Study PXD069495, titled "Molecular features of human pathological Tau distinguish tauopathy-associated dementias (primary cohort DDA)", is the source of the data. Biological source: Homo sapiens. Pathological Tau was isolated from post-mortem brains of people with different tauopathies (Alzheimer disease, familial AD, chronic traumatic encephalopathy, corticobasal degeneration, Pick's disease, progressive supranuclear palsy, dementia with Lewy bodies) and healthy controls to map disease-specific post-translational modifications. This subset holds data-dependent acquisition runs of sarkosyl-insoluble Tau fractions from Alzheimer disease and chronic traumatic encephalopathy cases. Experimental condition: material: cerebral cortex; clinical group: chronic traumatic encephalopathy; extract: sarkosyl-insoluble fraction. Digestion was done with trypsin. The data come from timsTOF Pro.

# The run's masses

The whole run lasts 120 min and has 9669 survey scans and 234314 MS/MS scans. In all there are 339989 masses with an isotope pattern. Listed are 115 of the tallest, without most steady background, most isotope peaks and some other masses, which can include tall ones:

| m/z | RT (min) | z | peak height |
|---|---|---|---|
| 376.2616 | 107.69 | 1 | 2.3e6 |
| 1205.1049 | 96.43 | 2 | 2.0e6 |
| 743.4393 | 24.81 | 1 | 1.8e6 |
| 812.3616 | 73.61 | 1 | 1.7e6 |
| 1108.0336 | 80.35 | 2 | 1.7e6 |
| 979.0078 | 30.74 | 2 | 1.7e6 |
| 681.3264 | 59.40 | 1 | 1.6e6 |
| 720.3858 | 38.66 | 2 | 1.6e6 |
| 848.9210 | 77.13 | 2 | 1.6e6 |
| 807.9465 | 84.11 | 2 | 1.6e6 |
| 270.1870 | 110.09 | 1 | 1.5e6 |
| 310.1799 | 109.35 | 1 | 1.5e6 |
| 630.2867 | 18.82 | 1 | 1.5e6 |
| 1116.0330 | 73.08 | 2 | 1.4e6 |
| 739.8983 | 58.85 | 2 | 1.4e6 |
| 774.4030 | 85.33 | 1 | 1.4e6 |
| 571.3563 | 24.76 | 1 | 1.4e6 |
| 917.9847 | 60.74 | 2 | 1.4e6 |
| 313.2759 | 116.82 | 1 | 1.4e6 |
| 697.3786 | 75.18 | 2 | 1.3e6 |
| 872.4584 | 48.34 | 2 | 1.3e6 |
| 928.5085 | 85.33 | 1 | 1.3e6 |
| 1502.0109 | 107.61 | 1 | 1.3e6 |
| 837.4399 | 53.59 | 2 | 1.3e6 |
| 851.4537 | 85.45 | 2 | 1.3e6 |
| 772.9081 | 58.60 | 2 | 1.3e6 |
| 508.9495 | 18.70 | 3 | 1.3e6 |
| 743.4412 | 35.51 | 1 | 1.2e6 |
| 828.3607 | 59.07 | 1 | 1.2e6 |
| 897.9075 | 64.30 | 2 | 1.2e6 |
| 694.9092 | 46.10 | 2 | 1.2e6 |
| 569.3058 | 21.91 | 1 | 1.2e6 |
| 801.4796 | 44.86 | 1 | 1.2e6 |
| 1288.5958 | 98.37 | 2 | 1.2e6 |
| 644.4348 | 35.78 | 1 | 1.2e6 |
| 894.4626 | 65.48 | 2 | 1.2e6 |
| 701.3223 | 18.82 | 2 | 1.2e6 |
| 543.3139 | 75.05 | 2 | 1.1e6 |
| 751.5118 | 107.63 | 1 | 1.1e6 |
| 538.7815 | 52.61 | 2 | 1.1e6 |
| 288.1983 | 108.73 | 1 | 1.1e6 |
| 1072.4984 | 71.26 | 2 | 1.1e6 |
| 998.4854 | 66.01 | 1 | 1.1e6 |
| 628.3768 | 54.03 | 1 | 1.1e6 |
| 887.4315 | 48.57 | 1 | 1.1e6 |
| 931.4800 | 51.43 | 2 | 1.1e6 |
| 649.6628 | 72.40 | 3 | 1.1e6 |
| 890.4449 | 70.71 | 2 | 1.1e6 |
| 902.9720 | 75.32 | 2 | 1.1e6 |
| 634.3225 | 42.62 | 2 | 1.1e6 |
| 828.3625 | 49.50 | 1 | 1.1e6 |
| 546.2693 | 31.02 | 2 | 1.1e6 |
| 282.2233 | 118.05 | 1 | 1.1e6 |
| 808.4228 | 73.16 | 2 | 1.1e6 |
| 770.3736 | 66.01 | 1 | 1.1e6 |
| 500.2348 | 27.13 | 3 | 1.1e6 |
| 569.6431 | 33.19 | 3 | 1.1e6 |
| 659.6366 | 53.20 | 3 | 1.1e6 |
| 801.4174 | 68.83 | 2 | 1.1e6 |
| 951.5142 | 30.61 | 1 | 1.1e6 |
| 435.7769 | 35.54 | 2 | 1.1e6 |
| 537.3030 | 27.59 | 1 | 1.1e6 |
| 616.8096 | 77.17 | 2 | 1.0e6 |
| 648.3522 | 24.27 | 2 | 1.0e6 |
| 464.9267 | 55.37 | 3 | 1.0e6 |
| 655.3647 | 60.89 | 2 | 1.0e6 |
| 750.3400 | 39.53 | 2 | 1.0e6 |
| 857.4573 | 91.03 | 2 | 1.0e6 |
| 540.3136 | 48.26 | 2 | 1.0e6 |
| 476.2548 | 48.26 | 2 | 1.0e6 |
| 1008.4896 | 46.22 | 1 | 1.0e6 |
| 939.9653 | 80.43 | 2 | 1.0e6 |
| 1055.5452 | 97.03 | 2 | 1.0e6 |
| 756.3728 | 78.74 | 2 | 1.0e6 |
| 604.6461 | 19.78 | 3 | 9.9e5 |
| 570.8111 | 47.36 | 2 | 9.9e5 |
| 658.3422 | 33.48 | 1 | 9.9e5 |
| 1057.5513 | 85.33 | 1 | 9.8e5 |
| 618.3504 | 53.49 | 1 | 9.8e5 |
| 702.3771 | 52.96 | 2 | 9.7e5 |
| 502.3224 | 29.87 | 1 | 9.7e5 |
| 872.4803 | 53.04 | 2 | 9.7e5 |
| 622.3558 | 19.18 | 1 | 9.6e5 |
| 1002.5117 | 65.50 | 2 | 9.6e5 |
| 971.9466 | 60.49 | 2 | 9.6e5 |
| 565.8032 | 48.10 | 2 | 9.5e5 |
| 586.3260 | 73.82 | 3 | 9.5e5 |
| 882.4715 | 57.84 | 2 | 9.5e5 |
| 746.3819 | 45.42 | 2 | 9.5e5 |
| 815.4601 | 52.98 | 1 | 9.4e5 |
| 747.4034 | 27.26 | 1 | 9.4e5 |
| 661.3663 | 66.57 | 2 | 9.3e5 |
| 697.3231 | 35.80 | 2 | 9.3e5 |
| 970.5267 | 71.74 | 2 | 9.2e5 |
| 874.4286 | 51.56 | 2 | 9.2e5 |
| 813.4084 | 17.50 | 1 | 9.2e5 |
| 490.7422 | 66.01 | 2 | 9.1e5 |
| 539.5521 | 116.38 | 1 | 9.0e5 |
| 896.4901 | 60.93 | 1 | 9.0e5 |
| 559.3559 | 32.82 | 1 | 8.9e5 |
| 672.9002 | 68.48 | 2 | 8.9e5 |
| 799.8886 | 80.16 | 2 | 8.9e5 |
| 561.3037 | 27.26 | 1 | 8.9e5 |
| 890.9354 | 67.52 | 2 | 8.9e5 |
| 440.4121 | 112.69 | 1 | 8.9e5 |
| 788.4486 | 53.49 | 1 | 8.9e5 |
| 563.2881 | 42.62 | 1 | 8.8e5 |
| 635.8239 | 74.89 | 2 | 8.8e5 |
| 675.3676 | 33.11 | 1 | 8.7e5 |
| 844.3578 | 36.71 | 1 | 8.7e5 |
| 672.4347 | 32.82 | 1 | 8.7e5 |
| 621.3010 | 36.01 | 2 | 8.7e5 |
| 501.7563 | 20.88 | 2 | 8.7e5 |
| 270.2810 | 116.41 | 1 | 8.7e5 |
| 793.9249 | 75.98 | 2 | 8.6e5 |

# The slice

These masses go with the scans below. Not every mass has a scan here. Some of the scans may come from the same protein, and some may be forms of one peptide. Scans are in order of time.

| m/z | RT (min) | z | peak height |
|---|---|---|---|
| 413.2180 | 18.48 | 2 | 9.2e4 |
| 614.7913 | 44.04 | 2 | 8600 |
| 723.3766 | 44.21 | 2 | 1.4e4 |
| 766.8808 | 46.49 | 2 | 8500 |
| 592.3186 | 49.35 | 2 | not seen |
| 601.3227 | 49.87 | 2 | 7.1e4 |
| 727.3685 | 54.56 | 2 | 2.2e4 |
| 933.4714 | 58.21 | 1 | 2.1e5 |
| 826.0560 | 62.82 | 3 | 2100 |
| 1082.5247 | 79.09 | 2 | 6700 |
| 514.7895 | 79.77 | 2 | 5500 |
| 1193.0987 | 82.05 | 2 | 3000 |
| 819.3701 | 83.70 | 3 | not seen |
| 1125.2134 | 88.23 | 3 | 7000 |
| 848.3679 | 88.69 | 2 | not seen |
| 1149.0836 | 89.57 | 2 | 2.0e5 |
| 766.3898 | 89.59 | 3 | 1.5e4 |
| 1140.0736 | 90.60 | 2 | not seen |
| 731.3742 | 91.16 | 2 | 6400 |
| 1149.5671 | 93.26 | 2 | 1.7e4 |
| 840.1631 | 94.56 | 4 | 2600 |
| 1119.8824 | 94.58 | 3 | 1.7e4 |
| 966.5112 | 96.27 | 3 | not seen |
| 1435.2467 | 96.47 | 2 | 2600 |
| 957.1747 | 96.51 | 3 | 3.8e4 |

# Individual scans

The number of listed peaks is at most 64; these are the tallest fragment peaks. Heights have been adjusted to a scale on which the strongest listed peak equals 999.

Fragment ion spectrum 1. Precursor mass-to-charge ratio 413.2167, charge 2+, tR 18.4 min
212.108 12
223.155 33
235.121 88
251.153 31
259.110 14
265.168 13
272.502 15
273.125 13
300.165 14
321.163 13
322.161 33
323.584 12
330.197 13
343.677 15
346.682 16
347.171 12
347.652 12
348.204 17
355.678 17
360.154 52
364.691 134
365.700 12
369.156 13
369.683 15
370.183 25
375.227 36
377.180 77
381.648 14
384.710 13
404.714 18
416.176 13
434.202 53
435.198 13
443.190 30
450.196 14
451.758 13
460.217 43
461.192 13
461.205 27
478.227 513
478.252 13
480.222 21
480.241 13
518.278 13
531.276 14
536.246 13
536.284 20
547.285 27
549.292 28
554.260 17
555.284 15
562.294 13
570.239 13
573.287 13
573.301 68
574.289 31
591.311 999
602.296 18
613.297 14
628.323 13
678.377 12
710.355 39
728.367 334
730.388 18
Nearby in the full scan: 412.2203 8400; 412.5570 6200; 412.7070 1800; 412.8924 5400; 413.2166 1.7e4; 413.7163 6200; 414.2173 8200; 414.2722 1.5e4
Labelled peaks: 377.180 y3 | 478.227 y4 | 591.311 y5 | 728.367 y6 | 364.691 y6++ | 235.121 b2 | 348.204 b3 | 536.284 b5 | 360.154 y3-NH3 | 460.217 y4-H2O | 461.205 y4-NH3 | 573.301 y5-H2O | 574.289 y5-NH3 | 710.355 y6-H2O | 330.197 b3-H2O | 518.278 b5-H2O | 223.155 internal HI-CO | 251.153 internal HI
Leading candidate: PHITSDR - almost certain
From: Dihydropyrimidinase-related protein 1 (CRMP1, Q14194)

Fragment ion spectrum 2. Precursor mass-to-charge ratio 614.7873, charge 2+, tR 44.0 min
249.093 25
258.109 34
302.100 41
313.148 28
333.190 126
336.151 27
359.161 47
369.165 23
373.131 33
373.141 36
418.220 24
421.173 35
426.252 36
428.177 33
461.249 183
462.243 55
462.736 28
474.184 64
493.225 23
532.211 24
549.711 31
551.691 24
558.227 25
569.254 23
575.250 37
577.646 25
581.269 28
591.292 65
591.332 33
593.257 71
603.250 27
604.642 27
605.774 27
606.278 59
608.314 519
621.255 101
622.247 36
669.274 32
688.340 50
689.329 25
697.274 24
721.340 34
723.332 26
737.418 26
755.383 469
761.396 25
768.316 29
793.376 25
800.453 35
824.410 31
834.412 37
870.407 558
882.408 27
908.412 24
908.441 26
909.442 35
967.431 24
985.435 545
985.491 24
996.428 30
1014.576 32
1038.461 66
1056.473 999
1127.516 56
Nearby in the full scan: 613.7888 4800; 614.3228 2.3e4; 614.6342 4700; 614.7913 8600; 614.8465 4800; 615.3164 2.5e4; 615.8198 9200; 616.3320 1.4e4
Labelled peaks: 333.190 y3 | 461.249 y4 | 608.314 y5 | 755.383 y6 | 870.407 y7 | 985.435 y8 | 493.225 y8++ | 1056.473 y9 | 1127.516 y10 | 359.161 b4 | 474.184 b5 | 621.255 b6 | 768.316 b7 | 591.292 y5-NH3 | 967.431 y8-H2O | 1038.461 y9-H2O | 603.250 b6-H2O | 593.257 a6 | 605.774 prec-H2O++ | 606.278 prec-NH3++ | 258.109 internal AAD | 302.100 internal ADD
Leading candidate: TAADDFFQGTR - almost certain
From: Dihydropyrimidinase-related protein 1 (CRMP1, Q14194)

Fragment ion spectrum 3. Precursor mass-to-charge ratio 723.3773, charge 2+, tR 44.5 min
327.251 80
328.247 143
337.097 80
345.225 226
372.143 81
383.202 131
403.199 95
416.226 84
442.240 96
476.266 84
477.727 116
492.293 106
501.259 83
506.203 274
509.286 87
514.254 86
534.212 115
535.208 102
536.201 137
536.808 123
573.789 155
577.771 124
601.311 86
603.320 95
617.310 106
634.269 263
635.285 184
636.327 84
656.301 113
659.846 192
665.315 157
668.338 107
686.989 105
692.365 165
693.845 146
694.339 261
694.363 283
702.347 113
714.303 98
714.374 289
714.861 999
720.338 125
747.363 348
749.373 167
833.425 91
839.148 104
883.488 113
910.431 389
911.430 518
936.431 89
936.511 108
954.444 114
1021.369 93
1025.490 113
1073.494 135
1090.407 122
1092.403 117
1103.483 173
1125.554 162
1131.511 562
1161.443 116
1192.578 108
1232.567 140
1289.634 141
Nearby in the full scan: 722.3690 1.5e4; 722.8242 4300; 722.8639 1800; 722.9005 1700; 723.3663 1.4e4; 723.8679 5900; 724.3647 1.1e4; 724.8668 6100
Labelled peaks: 492.293 y4 | 692.365 y6 | 1192.578 y10 | 1289.634 y11 | 383.202 b3 | 954.444 b8 | 477.727 b8++ | 1025.490 b9 | 636.327 b11++ | 603.320 y5-H2O | 936.431 b8-H2O | 714.374 prec-H2O++ | 714.861 prec-NH3++
Leading candidate: RPEELEAEAVFR - more likely than not
From: Dihydropyrimidinase-related protein 1 (CRMP1, Q14194) (or a close relative), if the peptide is right

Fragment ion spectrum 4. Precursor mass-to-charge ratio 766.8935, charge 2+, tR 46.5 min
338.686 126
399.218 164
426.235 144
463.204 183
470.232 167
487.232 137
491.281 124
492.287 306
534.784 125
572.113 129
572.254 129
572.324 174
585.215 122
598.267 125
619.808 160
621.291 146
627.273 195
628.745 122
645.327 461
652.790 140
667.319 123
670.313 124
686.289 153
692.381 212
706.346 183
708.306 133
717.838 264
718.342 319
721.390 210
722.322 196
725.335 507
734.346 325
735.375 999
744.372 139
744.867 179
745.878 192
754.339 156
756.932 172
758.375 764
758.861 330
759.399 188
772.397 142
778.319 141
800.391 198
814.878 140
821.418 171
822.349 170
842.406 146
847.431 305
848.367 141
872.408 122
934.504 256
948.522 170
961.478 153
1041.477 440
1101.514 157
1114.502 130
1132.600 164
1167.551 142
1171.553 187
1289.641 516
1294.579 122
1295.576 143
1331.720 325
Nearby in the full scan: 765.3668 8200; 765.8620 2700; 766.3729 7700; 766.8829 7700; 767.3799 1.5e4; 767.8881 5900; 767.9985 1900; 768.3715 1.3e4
Labelled peaks: 492.287 y4 | 692.381 y6 | 821.418 y7 | 934.504 y8 | 1289.641 y11 | 645.327 y11++ | 470.232 b4 | 1041.477 b9 | 758.375 prec-NH3++
Leading candidate: SRPEELEAEAVFR - almost certain
From: Dihydropyrimidinase-related protein 1 (CRMP1, Q14194) (or a close relative)

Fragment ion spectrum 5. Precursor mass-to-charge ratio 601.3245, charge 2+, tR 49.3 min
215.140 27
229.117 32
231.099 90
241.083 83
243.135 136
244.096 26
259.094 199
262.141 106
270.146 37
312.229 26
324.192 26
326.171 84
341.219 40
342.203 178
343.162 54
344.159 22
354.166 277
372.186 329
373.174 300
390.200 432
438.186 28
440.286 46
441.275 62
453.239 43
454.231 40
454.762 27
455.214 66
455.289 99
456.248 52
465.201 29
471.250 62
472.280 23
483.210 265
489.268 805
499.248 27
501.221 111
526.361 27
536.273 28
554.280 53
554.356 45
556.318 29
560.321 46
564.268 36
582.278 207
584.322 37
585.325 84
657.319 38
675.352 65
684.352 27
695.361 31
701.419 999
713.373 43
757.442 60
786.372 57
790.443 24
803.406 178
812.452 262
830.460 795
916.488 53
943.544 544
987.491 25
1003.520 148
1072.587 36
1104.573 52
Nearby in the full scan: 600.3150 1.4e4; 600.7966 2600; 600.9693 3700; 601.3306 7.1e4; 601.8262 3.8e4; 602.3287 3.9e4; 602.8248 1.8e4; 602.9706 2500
Labelled peaks: 262.141 y2 | 390.200 y3 | 489.268 y4 | 701.419 y6 | 830.460 y7 | 943.544 y8 | 472.280 y8++ | 1072.587 y9 | 259.094 b2 | 501.221 b4 | 713.373 b6 | 812.452 b7 | 372.186 y3-H2O | 373.174 y3-NH3 | 471.250 y4-H2O | 585.325 y5-NH3 | 342.203 y6-H2O++ | 241.083 b2-H2O | 354.166 b3-H2O | 483.210 b4-H2O | 582.278 b5-H2O | 695.361 b6-H2O | 231.099 a2 | 215.140 internal EL-CO | 229.117 internal EV | 243.135 internal EL | 244.096 internal QD | 312.229 internal VLV | 341.219 internal LVQ | 343.162 internal VQD | 440.286 internal VLVQ | 441.275 internal EVLV | 455.289 internal LEVL | 456.248 internal LVQD
Leading candidate: EELEVLVQDK - almost certain
From: Dihydropyrimidinase-related protein 1 (CRMP1, Q14194)

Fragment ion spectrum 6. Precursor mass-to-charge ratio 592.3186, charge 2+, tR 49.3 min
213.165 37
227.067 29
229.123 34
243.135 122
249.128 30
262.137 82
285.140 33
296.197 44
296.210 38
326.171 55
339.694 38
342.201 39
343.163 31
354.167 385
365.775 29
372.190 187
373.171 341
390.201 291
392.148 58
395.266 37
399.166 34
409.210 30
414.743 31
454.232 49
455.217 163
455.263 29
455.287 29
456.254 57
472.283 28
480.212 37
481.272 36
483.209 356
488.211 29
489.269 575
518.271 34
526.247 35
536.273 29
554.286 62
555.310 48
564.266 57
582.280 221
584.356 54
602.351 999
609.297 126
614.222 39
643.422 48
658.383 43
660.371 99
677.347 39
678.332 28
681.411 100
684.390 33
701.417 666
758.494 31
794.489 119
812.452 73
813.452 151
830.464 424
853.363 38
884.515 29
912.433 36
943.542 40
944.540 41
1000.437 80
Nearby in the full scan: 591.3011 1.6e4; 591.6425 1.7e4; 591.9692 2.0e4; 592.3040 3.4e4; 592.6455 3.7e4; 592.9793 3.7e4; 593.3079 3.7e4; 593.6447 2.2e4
Against scan 5, the neutral mass is about 18.01 Da lighter. Recurring here: that scan's y2, y3, y4, y6, y7, y8 and y8++. Moved by the same mass: that scan's b4 to 483.209.
Labelled peaks: 262.137 y2 | 390.201 y3 | 489.269 y4 | 602.351 y5 | 701.417 y6 | 830.464 y7 | 943.542 y8 | 472.283 y8++ | 354.167 b3 | 483.209 b4 | 582.280 b5 | 372.190 y3-H2O | 373.171 y3-NH3 | 684.390 y6-NH3 | 342.201 y6-H2O++ | 812.452 y7-H2O | 564.266 b5-H2O | 677.347 b6-H2O | 326.171 a3 | 455.217 a4 | 554.286 a5 | 243.135 internal EL | 343.163 internal VQD | 455.287 internal LEVL | 944.540 y8 isotope
Leading candidate: (-18.01)-EELEVLVQDK - more likely than not
From: Dihydropyrimidinase-related protein 1 (CRMP1, Q14194), if the peptide is right

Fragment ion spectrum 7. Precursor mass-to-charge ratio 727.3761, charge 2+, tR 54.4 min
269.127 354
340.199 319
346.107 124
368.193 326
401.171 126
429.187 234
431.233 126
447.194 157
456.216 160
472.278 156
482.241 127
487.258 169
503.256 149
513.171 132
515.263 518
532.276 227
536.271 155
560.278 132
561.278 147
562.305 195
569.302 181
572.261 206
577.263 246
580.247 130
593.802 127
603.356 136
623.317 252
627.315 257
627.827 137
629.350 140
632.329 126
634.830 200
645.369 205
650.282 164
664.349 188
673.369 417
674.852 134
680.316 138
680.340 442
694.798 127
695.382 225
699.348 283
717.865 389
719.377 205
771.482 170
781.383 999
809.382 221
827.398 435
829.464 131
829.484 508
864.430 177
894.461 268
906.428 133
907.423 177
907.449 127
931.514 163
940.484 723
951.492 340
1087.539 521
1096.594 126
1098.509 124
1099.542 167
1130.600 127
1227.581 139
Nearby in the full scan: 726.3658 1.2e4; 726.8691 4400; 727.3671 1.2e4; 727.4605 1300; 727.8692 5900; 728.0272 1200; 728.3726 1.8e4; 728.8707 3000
Labelled peaks: 340.199 y3 | 623.317 y6 | 680.340 y7 | 781.383 y8 | 894.461 y9 | 951.492 y10 | 1227.581 y12 | 503.256 b4 | 560.278 b5 | 673.369 b6 | 645.369 a6 | 447.194 internal LEM(+15.99)G
Leading candidate: ILEM(+15.99)GITGPEGHAL - almost certain
From: Dihydropyrimidinase-related protein 1 (CRMP1, Q14194)

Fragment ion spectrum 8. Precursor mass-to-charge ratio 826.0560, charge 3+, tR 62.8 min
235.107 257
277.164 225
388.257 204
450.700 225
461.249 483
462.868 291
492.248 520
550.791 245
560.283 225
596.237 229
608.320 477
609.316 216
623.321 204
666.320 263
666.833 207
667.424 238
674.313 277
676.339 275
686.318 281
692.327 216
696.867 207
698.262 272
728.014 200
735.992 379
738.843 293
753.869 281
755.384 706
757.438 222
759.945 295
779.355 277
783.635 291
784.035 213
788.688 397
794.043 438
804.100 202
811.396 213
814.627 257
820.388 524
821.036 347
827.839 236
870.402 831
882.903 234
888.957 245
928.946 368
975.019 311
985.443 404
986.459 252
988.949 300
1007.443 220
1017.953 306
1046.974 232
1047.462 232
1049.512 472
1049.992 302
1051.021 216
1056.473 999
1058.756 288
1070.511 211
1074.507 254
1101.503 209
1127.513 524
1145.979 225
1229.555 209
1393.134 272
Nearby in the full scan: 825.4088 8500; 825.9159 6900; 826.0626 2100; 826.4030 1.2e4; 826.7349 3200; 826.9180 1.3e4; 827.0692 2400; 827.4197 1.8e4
Against scan 2, the neutral mass is about 1247.59 Da heavier. Shared peaks include scan 2's y4, y5, y6, y7, y8, y9 and y10.
Labelled peaks: 461.249 y4 | 608.320 y5 | 755.384 y6 | 870.402 y7 | 985.443 y8 | 1056.473 y9 | 1127.513 y10 | 928.946 y17++ | 1049.512 y19++ | 492.248 b4 | 666.320 b12-H2O++ | 820.388 prec-NH3+++
Leading candidate: NTYLQKPSQGMTAADDFFQGTR - highly likely
From: Dihydropyrimidinase-related protein 1 (CRMP1, Q14194)

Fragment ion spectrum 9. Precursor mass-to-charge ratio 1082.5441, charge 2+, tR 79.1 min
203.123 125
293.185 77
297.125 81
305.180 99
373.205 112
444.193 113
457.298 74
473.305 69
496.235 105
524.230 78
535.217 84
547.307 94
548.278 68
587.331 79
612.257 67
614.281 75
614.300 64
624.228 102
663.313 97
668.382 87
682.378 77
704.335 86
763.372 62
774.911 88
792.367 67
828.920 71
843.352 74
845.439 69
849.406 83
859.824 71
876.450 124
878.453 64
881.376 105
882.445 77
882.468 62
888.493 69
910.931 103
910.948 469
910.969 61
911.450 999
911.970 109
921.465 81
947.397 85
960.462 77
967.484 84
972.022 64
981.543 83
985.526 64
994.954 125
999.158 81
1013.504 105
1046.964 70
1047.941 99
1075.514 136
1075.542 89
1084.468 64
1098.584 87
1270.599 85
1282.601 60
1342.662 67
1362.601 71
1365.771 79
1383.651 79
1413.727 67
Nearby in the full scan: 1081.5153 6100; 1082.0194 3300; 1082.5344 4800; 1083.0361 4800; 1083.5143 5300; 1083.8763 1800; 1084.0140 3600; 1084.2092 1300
Labelled peaks: 535.217 y5 | 663.313 y6 | 1282.601 y11 | 910.948 y17++ | 967.484 y18++ | 668.382 b7 | 882.468 b9 | 203.123 a2 | 911.450 y17++ isotope
Leading candidate: MVIPGGIDVNTYLQKP(+15.99)SQGM - about even or MVIPGGIDVNTYLQKPSQGM(+15.99) - less likely
Localization is not certain.
From: Dihydropyrimidinase-related protein 1 (CRMP1, Q14194), if the peptide is right

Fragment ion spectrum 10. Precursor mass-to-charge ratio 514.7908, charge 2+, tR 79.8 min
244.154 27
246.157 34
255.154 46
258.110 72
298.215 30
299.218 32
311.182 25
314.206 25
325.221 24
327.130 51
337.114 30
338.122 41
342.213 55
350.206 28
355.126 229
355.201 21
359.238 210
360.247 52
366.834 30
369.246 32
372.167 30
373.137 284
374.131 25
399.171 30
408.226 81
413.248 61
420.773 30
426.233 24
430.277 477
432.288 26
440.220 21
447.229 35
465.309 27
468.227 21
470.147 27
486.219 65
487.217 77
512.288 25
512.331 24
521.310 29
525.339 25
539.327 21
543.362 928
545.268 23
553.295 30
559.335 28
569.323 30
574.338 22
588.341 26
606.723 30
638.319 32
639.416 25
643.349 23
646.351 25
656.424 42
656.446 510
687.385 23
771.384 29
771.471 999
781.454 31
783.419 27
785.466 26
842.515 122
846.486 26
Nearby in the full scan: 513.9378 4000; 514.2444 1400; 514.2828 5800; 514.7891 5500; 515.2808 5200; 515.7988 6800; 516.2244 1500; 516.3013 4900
Labelled peaks: 246.157 y2 | 359.238 y3 | 430.277 y4 | 543.362 y5 | 656.446 y6 | 771.471 y7 | 842.515 y8 | 258.110 b3 | 373.137 b4 | 486.219 b5 | 783.419 b8 | 342.213 y3-NH3 | 413.248 y4-NH3 | 639.416 y6-NH3 | 355.126 b4-H2O | 298.215 internal IIA
Leading candidate: (+27.99)-SAADIIALAR - more likely than not or S(+27.99)AADIIALAR - less likely
Localization is not certain.
From: Dihydropyrimidinase-related protein 1 (CRMP1, Q14194)

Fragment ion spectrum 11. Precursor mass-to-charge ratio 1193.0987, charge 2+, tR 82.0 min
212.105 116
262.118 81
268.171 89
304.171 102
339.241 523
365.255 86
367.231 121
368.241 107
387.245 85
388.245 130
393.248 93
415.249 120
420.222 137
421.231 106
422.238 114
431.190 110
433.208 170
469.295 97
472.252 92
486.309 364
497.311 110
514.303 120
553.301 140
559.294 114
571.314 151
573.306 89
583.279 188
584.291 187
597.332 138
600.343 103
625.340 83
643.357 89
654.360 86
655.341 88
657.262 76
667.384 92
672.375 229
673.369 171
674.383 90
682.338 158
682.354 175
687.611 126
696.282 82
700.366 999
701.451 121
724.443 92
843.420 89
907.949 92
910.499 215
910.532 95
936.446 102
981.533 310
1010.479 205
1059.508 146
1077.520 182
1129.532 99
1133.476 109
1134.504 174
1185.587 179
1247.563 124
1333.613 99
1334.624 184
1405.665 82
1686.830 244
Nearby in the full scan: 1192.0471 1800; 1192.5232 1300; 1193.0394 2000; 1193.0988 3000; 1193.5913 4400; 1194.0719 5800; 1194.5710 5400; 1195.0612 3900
Labelled peaks: 420.222 y3 | 583.279 y4 | 1333.613 y12 | 843.420 y16++ | 907.949 y17++ | 936.446 y18++ | 1059.508 y20++ | 268.171 b3 | 367.231 b4 | 514.303 b5 | 571.314 b6 | 700.366 b7 | 910.499 b9 | 981.533 b10 | 682.354 b7-H2O | 486.309 a5 | 431.190 internal FGEP | 433.208 internal VFGE
Leading candidate: GPLVFGEPIAASLGT(-18.01)DGTHYWSK - less likely or GPLVFGEPIAASLGTDGT(-18.01)HYWSK - less likely or GPLVFGEPIAAS(-18.01)LGTDGTHYWSK - less likely or GPLVFGEPIAASLGTD(-18.01)GTHYWSK - less likely
Localization is not certain.
From: Dihydropyrimidinase-related protein 1 (CRMP1, Q14194), if the peptide is right

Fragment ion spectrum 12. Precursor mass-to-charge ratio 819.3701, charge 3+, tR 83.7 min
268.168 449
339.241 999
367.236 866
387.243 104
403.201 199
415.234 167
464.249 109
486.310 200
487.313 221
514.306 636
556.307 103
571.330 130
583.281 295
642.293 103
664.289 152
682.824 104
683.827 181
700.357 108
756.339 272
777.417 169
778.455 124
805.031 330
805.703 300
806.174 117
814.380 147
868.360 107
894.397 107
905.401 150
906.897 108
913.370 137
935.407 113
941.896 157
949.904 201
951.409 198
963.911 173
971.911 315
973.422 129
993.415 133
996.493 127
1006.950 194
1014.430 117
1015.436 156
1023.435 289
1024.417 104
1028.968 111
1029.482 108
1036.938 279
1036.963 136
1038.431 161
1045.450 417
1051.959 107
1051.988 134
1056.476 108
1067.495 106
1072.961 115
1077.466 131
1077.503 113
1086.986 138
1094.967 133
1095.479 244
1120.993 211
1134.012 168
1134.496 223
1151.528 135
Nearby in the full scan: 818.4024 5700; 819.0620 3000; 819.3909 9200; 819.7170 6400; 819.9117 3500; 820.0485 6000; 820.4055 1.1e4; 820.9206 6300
Labelled peaks: 583.281 y4 | 1151.528 y10 | 971.911 y18++ | 1045.450 y19++ | 1094.967 y20++ | 268.168 b3 | 367.236 b4 | 514.306 b5 | 571.330 b6 | 403.201 y3-NH3 | 1077.466 y9-NH3 | 1134.496 y10-NH3 | 1036.938 y19-NH3++ | 339.241 a4 | 486.310 a5
Leading candidate: GPLVFGEPIAASLGTDGTHYWSK + an iron(III) ion in place of three protons (+52.911 Da) (site open) - about even
From: Dihydropyrimidinase-related protein 1 (CRMP1, Q14194), if the peptide is right

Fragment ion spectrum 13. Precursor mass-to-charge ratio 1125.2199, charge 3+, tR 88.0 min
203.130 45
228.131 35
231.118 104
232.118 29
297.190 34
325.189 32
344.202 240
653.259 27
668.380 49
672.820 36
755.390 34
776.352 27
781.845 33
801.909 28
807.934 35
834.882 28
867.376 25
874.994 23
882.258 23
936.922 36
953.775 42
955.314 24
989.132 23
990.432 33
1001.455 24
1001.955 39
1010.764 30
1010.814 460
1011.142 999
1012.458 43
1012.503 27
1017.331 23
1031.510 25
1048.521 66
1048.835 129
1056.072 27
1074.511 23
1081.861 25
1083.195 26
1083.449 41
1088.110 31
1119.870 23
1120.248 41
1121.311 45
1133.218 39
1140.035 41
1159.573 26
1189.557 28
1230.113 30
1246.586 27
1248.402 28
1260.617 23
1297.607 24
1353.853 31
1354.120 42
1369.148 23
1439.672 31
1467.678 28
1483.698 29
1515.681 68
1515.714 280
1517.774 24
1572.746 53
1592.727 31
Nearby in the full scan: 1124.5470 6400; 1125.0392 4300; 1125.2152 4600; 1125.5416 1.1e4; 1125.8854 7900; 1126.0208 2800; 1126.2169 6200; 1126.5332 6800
Labelled peaks: 755.390 y6 | 936.922 y17++ | 1189.557 y21++ | 1246.586 y22++ | 1515.714 y28++ | 1010.814 y28+++ | 231.118 b2 | 344.202 b3 | 668.380 b7 | 1260.617 b12 | 1159.573 b22++ | 325.189 internal IPGG | 1011.142 y28+++ isotope
Leading candidate: MVIPGGIDVNTYLQKPSQGM(+15.99)TAADDFFQGTR - highly likely
From: Dihydropyrimidinase-related protein 1 (CRMP1, Q14194)

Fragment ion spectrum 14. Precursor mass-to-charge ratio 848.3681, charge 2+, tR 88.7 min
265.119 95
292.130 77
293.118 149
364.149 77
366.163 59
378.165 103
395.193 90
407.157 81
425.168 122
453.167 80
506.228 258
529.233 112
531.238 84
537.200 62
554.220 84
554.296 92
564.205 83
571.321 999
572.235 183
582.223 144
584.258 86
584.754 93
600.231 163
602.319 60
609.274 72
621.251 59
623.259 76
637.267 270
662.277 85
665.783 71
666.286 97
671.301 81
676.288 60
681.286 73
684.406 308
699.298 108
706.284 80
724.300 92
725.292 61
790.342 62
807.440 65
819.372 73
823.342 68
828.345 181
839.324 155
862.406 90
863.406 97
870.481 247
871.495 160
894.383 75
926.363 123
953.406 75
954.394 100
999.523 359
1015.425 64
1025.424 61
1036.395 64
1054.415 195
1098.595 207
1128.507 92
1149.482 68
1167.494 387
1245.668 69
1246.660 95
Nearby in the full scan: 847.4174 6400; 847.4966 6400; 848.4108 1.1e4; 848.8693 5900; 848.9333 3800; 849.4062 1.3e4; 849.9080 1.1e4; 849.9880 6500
Labelled peaks: 366.163 y3 | 529.233 y4 | 378.165 b3 | 506.228 b4 | 637.267 b5 | 724.300 b6 | 839.324 b7 | 926.363 b8 | 1054.415 b9 | 1167.494 b10 | 706.284 b6-H2O | 1036.395 b9-H2O | 1149.482 b10-H2O | 609.274 a5 | 364.149 internal YEA
Leading candidate: DVYQMSDSQLYEAF - almost certain
From: Dihydropyrimidinase-related protein 1 (CRMP1, Q14194)

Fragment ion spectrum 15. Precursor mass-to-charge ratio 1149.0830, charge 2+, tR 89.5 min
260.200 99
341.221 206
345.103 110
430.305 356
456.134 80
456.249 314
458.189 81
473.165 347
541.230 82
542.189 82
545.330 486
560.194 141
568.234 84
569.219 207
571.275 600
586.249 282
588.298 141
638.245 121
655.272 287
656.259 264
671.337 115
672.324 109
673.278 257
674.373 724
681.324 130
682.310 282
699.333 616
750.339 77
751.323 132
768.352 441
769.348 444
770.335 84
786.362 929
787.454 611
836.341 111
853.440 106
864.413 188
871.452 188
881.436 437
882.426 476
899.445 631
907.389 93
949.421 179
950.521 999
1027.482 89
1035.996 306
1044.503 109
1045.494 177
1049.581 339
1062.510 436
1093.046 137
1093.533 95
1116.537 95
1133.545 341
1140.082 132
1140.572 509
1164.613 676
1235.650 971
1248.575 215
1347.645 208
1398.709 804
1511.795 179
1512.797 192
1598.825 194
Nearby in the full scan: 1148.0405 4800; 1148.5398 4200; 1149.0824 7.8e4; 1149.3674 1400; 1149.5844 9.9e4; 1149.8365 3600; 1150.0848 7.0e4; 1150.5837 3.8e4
Labelled peaks: 260.200 y2 | 430.305 y4 | 545.330 y5 | 674.373 y6 | 787.454 y7 | 950.521 y8 | 1049.581 y9 | 1164.613 y10 | 1235.650 y11 | 1398.709 y12 | 1511.795 y13 | 1598.825 y14 | 1035.996 y18++ | 341.221 b3 | 456.249 b4 | 571.275 b5 | 699.333 b6 | 786.362 b7 | 899.445 b8 | 1062.510 b9 | 1133.545 b10 | 1248.575 b11 | 1347.645 b12 | 1027.482 y18-NH3++ | 681.324 b6-H2O | 682.310 b6-NH3 | 768.352 b7-H2O | 769.348 b7-NH3 | 881.436 b8-H2O | 882.426 b8-NH3 | 1044.503 b9-H2O | 1045.494 b9-NH3 | 1116.537 b10-NH3 | 671.337 a6 | 871.452 a8 | 1140.082 prec-H2O++ | 1140.572 prec-NH3++ | 345.103 internal NDD | 458.189 internal INDD | 473.165 internal NDDQ | 1512.797 y13 isotope
Leading candidate: IINDDQSLYADVYLEDGLIK - almost certain
From: Dihydropyrimidinase-related protein 1 (CRMP1, Q14194)

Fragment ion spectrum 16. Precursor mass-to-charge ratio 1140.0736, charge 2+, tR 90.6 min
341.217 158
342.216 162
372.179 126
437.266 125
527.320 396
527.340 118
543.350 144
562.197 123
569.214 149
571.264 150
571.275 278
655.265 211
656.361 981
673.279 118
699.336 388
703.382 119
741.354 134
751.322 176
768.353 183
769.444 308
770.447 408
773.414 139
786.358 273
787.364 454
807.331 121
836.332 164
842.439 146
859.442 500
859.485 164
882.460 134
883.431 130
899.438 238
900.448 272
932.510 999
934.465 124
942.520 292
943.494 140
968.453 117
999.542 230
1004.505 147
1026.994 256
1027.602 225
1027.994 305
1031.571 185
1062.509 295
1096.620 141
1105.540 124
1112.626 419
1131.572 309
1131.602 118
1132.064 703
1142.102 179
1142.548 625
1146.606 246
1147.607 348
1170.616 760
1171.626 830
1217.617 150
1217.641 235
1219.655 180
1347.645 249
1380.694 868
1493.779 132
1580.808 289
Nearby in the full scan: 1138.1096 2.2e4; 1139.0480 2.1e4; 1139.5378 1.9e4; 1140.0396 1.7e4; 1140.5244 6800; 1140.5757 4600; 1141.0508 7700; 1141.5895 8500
Compared with scan 15, this peptide measures about 18.02 Da lighter. The peaks in common include that scan's b3, b5, b6, b7, b8, b9 and b12. Shifted by that mass: that scan's y5 to 527.320, y6 to 656.361, y7 to 769.444, y8 to 932.510, y9 to 1031.571.
Labelled peaks: 527.320 y5 | 656.361 y6 | 769.444 y7 | 932.510 y8 | 1031.571 y9 | 1146.606 y10 | 1217.641 y11 | 1380.694 y12 | 1493.779 y13 | 1580.808 y14 | 1026.994 y18++ | 341.217 b3 | 571.275 b5 | 699.336 b6 | 786.358 b7 | 899.438 b8 | 1062.509 b9 | 1347.645 b12 | 768.353 b7-H2O | 1131.572 prec-NH3++ | 900.448 b8 isotope | 1132.064 prec-NH3++ isotope | 1147.607 y10 isotope
Leading candidate: IINDDQSLYADVYLED(-18.01)GLIK - highly likely
From: Dihydropyrimidinase-related protein 1 (CRMP1, Q14194)

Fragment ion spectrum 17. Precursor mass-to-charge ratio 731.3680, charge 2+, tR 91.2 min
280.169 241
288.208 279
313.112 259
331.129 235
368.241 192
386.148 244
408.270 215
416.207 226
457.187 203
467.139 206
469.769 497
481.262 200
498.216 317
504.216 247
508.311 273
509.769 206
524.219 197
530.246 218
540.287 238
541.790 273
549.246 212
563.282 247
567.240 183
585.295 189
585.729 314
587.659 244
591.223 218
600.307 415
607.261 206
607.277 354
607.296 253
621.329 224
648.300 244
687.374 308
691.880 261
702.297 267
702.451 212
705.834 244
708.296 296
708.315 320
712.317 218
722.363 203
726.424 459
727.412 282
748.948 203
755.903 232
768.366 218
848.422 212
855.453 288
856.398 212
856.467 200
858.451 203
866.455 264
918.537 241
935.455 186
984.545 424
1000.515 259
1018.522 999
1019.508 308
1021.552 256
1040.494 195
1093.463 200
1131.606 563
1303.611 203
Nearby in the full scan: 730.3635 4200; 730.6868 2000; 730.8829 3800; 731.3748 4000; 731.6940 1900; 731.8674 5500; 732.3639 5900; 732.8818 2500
Labelled peaks: 508.311 y4 | 726.424 y6 | 855.453 y7 | 1018.522 y8 | 509.769 y8++ | 1131.606 y9 | 331.129 b3 | 607.277 b5 | 1000.515 y8-H2O | 621.329 y10-H2O++ | 313.112 b3-H2O | 722.363 prec-H2O++
Leading candidate: DSQLYEAFTFLK - more likely than not
From: Dihydropyrimidinase-related protein 1 (CRMP1, Q14194), if the peptide is right

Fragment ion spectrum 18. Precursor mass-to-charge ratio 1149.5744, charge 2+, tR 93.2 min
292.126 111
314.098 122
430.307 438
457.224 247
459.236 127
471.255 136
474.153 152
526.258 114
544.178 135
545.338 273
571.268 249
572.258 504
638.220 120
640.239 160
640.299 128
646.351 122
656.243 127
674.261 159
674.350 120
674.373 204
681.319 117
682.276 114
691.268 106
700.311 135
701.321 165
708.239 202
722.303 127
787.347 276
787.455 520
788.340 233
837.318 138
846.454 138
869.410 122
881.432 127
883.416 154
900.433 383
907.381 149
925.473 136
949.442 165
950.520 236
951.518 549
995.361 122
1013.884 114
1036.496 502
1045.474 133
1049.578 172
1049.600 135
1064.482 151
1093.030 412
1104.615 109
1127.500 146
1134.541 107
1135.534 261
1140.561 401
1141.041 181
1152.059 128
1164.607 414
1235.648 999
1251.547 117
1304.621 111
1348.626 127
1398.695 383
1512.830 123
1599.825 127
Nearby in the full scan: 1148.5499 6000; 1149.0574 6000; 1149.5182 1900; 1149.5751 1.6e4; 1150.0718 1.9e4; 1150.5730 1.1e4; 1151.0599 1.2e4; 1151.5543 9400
Compared with scan 15, this peptide measures about 0.98 Da heavier. Shared peaks include scan 15's y5, y6, y7, y8, y9, y10, y11 and y12. Shifted by that mass: that scan's b4 to 457.224, b5 to 572.258, b6 to 700.311, b7 to 787.347, b8 to 900.433.
Labelled peaks: 430.307 y4 | 545.338 y5 | 674.373 y6 | 787.455 y7 | 950.520 y8 | 1049.578 y9 | 1164.607 y10 | 1235.648 y11 | 1398.695 y12 | 1036.496 y18++ | 1093.030 y19++ | 457.224 b4 | 572.258 b5 | 700.311 b6 | 787.347 b7 | 900.433 b8 | 1134.541 b10 | 1348.626 b12 | 883.416 b8-NH3 | 1045.474 b9-H2O | 1140.561 prec-H2O++ | 1141.041 prec-NH3++
Leading candidate: IIN(+0.98)DDQSLYADVYLEDGLIK - highly likely
From: Dihydropyrimidinase-related protein 1 (CRMP1, Q14194)

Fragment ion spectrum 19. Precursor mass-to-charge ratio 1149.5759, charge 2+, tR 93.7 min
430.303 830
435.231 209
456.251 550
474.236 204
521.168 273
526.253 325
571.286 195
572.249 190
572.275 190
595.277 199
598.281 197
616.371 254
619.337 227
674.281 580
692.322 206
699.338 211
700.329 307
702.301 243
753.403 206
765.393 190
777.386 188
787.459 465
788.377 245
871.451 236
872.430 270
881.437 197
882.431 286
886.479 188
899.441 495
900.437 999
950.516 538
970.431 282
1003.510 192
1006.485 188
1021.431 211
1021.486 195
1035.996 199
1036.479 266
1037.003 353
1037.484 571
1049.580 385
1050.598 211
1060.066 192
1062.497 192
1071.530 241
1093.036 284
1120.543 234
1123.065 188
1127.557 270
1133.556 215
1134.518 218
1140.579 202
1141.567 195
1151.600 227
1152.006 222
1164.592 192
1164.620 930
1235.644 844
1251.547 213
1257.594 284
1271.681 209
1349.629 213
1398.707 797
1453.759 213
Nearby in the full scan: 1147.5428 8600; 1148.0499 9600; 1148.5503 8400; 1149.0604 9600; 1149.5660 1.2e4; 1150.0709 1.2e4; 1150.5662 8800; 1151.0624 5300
Labelled peaks: 430.303 y4 | 787.459 y7 | 950.516 y8 | 1049.580 y9 | 1164.620 y10 | 1235.644 y11 | 1398.707 y12 | 1035.996 y18++ | 456.251 b4 | 699.338 b6 | 899.441 b8 | 1062.497 b9 | 1133.556 b10 | 881.437 b8-H2O | 882.431 b8-NH3 | 871.451 a8 | 1140.579 prec-NH3++ | 900.437 b8 isotope
Leading candidate: IINDDQSLYADVYLEDGLIK via the M+1 peak - highly likely
From: Dihydropyrimidinase-related protein 1 (CRMP1, Q14194)

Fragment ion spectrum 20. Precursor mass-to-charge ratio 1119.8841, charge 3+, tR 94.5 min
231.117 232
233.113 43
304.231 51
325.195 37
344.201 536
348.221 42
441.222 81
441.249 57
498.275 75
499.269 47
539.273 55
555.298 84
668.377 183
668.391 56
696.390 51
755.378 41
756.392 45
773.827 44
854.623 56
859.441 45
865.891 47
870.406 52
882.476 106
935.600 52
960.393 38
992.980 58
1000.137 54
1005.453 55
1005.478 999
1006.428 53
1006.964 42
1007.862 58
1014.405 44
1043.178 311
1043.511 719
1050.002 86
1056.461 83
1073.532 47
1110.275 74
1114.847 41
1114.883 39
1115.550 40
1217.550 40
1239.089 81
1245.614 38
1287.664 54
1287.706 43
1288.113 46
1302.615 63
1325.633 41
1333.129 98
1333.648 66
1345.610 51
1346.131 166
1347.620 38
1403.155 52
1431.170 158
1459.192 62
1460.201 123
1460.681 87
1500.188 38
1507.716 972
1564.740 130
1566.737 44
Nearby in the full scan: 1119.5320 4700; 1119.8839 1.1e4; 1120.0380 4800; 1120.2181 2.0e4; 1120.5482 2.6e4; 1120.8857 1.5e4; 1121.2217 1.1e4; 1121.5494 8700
Relative to scan 13, the neutral mass is about 16.01 Da lighter. Recurring here: scan 13's b2, b3, b7 and y6. Shifted by that mass, divided by the ion's charge: that scan's y28++ to 1507.716, y28+++ to 1005.478.
Labelled peaks: 755.378 y6 | 870.406 y7 | 1056.461 y9 | 992.980 y18++ | 1288.113 y23++ | 1345.610 y24++ | 1459.192 y27++ | 1507.716 y28++ | 1005.478 y28+++ | 1043.178 y29+++ | 231.117 b2 | 344.201 b3 | 441.249 b4 | 498.275 b5 | 555.298 b6 | 668.377 b7 | 882.476 b9 | 1043.511 y29+++ isotope
Leading candidate: MVIPGGIDVNTYLQKPSQGMTAADDFFQGTR - highly likely
From: Dihydropyrimidinase-related protein 1 (CRMP1, Q14194)

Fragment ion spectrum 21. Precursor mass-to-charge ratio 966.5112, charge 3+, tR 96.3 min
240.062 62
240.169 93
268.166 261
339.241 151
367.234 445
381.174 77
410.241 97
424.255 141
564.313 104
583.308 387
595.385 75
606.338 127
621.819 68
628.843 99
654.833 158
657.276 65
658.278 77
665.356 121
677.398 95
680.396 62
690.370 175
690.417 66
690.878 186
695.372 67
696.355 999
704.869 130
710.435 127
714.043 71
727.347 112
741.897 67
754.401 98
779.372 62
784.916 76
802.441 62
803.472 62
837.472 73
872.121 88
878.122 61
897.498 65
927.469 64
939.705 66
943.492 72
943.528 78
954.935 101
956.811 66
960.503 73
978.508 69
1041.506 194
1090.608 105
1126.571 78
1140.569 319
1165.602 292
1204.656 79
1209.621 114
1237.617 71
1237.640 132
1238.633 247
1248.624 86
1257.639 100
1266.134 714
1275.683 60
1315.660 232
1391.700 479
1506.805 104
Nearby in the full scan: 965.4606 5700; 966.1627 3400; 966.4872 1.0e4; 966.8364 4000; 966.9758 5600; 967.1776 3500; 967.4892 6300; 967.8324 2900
Labelled peaks: nothing assigned
Leading candidate: not identified

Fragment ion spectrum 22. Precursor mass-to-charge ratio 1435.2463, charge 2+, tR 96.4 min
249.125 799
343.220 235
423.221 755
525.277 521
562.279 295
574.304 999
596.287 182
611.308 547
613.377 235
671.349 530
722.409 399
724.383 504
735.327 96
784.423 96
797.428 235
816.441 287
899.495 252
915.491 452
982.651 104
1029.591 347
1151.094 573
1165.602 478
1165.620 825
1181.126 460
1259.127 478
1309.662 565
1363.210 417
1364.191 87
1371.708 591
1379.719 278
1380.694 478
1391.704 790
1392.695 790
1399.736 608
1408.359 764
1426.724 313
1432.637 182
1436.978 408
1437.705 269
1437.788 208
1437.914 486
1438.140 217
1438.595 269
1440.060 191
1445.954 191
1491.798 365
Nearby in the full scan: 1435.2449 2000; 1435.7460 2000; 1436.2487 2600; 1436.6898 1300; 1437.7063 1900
Labelled peaks: 423.221 y3 | 611.308 y5 | 724.383 y6 | 1165.602 y11 | 1391.704 y13 | 1364.191 y26++ | 1399.736 y27++ | 915.491 b10 | 1379.719 b14 | 1426.724 prec-NH3++
Leading candidate: AALVGGTTMIIDHVVPEPGSSLLTSFEK - highly likely
From: Dihydropyrimidinase-related protein 1 (CRMP1, Q14194)

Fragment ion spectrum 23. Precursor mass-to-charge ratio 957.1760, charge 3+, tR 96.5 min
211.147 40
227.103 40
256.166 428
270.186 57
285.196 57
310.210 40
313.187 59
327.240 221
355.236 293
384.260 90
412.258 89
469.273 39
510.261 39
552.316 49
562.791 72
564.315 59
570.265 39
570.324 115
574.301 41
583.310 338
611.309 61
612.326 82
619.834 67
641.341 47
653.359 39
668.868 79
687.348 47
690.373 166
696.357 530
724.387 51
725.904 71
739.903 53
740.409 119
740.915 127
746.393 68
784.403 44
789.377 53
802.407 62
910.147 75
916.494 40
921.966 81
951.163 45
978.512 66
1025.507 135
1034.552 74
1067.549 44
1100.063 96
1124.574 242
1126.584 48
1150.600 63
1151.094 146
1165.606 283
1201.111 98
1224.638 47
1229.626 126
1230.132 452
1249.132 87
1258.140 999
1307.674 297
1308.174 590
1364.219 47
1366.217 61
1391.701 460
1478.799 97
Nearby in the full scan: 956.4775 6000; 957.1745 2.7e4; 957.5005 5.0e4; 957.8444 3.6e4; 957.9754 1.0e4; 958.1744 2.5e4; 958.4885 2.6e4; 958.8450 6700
Same neutral mass as scan 22, at another charge and at about the same time. Recurring here: that scan's y5, y6, y11, y13 and y26++.
Labelled peaks: 510.261 y4 | 611.309 y5 | 724.387 y6 | 1165.606 y11 | 583.310 y11++ | 1391.701 y13 | 696.357 y13++ | 1034.552 y19++ | 1100.063 y20++ | 1150.600 y21++ | 1201.111 y22++ | 1229.626 y23++ | 1258.140 y24++ | 1307.674 y25++ | 1364.219 y26++ | 256.166 b3 | 355.236 b4 | 412.258 b5 | 469.273 b6 | 570.324 b7 | 802.407 b9 | 690.373 b14++ | 1478.799 b15 | 739.903 b15++ | 574.301 y11-H2O++ | 687.348 y13-H2O++ | 1249.132 y24-H2O++ | 552.316 b7-H2O | 653.359 b8-H2O | 784.403 b9-H2O | 327.240 a4 | 384.260 a5 | 951.163 prec-H2O+++ | 227.103 internal PE | 1151.094 y21++ isotope | 1308.174 y25++ isotope
Leading candidate: AALVGGTTMIIDHVVPEPGSSLLTSFEK - almost certain
From: Dihydropyrimidinase-related protein 1 (CRMP1, Q14194)

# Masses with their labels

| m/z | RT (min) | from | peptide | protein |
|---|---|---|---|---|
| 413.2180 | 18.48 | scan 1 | PHITSDR | CRMP1 |
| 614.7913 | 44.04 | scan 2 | TAADDFFQGTR | CRMP1 |
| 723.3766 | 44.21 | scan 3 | RPEELEAEAVFR (uncertain) | CRMP1 (or a close relative), if the peptide is right |
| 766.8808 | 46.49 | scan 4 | SRPEELEAEAVFR | CRMP1 (or a close relative) |
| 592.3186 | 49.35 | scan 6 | (-18.01)-EELEVLVQDK (uncertain) | CRMP1, if the peptide is right |
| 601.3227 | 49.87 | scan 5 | EELEVLVQDK | CRMP1 |
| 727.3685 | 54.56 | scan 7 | ILEM(+15.99)GITGPEGHAL | CRMP1 |
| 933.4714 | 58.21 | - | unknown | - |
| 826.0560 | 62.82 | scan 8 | NTYLQKPSQGMTAADDFFQGTR | CRMP1 |
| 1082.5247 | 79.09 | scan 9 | MVIPGGIDVNTYLQKP(+15.99)SQGM (uncertain) | CRMP1, if the peptide is right |
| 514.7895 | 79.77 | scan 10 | (+27.99)-SAADIIALAR (site uncertain) | CRMP1 |
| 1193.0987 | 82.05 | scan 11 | GPLVFGEPIAASLGT(-18.01)DGTHYWSK (only a guess) | CRMP1, if the peptide is right |
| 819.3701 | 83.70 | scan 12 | GPLVFGEPIAASLGTDGTHYWSK plus an iron(III) ion in place of three protons (+52.911 Da), site not determined (only a guess) | CRMP1, if the peptide is right |
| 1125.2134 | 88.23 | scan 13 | MVIPGGIDVNTYLQKPSQGM(+15.99)TAADDFFQGTR | CRMP1 |
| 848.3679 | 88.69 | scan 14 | DVYQMSDSQLYEAF | CRMP1 |
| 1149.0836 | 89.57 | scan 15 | IINDDQSLYADVYLEDGLIK | CRMP1 |
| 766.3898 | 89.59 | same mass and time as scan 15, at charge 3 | IINDDQSLYADVYLEDGLIK | CRMP1 |
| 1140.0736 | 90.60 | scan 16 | IINDDQSLYADVYLED(-18.01)GLIK | CRMP1 |
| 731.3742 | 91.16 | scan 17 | DSQLYEAFTFLK (uncertain) | CRMP1, if the peptide is right |
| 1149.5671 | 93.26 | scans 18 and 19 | IIN(+0.98)DDQSLYADVYLEDGLIK | CRMP1 |
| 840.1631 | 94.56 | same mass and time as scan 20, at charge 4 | MVIPGGIDVNTYLQKPSQGMTAADDFFQGTR | CRMP1 |
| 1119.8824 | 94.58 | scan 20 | MVIPGGIDVNTYLQKPSQGMTAADDFFQGTR | CRMP1 |
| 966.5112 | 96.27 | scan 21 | unknown | - |
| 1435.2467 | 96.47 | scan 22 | AALVGGTTMIIDHVVPEPGSSLLTSFEK | CRMP1 |
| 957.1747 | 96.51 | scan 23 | AALVGGTTMIIDHVVPEPGSSLLTSFEK | CRMP1 |

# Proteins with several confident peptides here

- Scans 1, 2, 4, 5, 7, 8, 10, 13, 14, 15, 16, 18, 19, 20, 22 and 23: 11 peptides of Dihydropyrimidinase-related protein 1 (CRMP1, Q14194). These scans cover residues 10-16, 24-43, 64-122, 150-159, 172-185, 212-238 and 259-268 of its 572 residues. 1 of the peptides could also come from a close relative. Scans 3, 6, 9, 11, 12 and 17 may belong here too.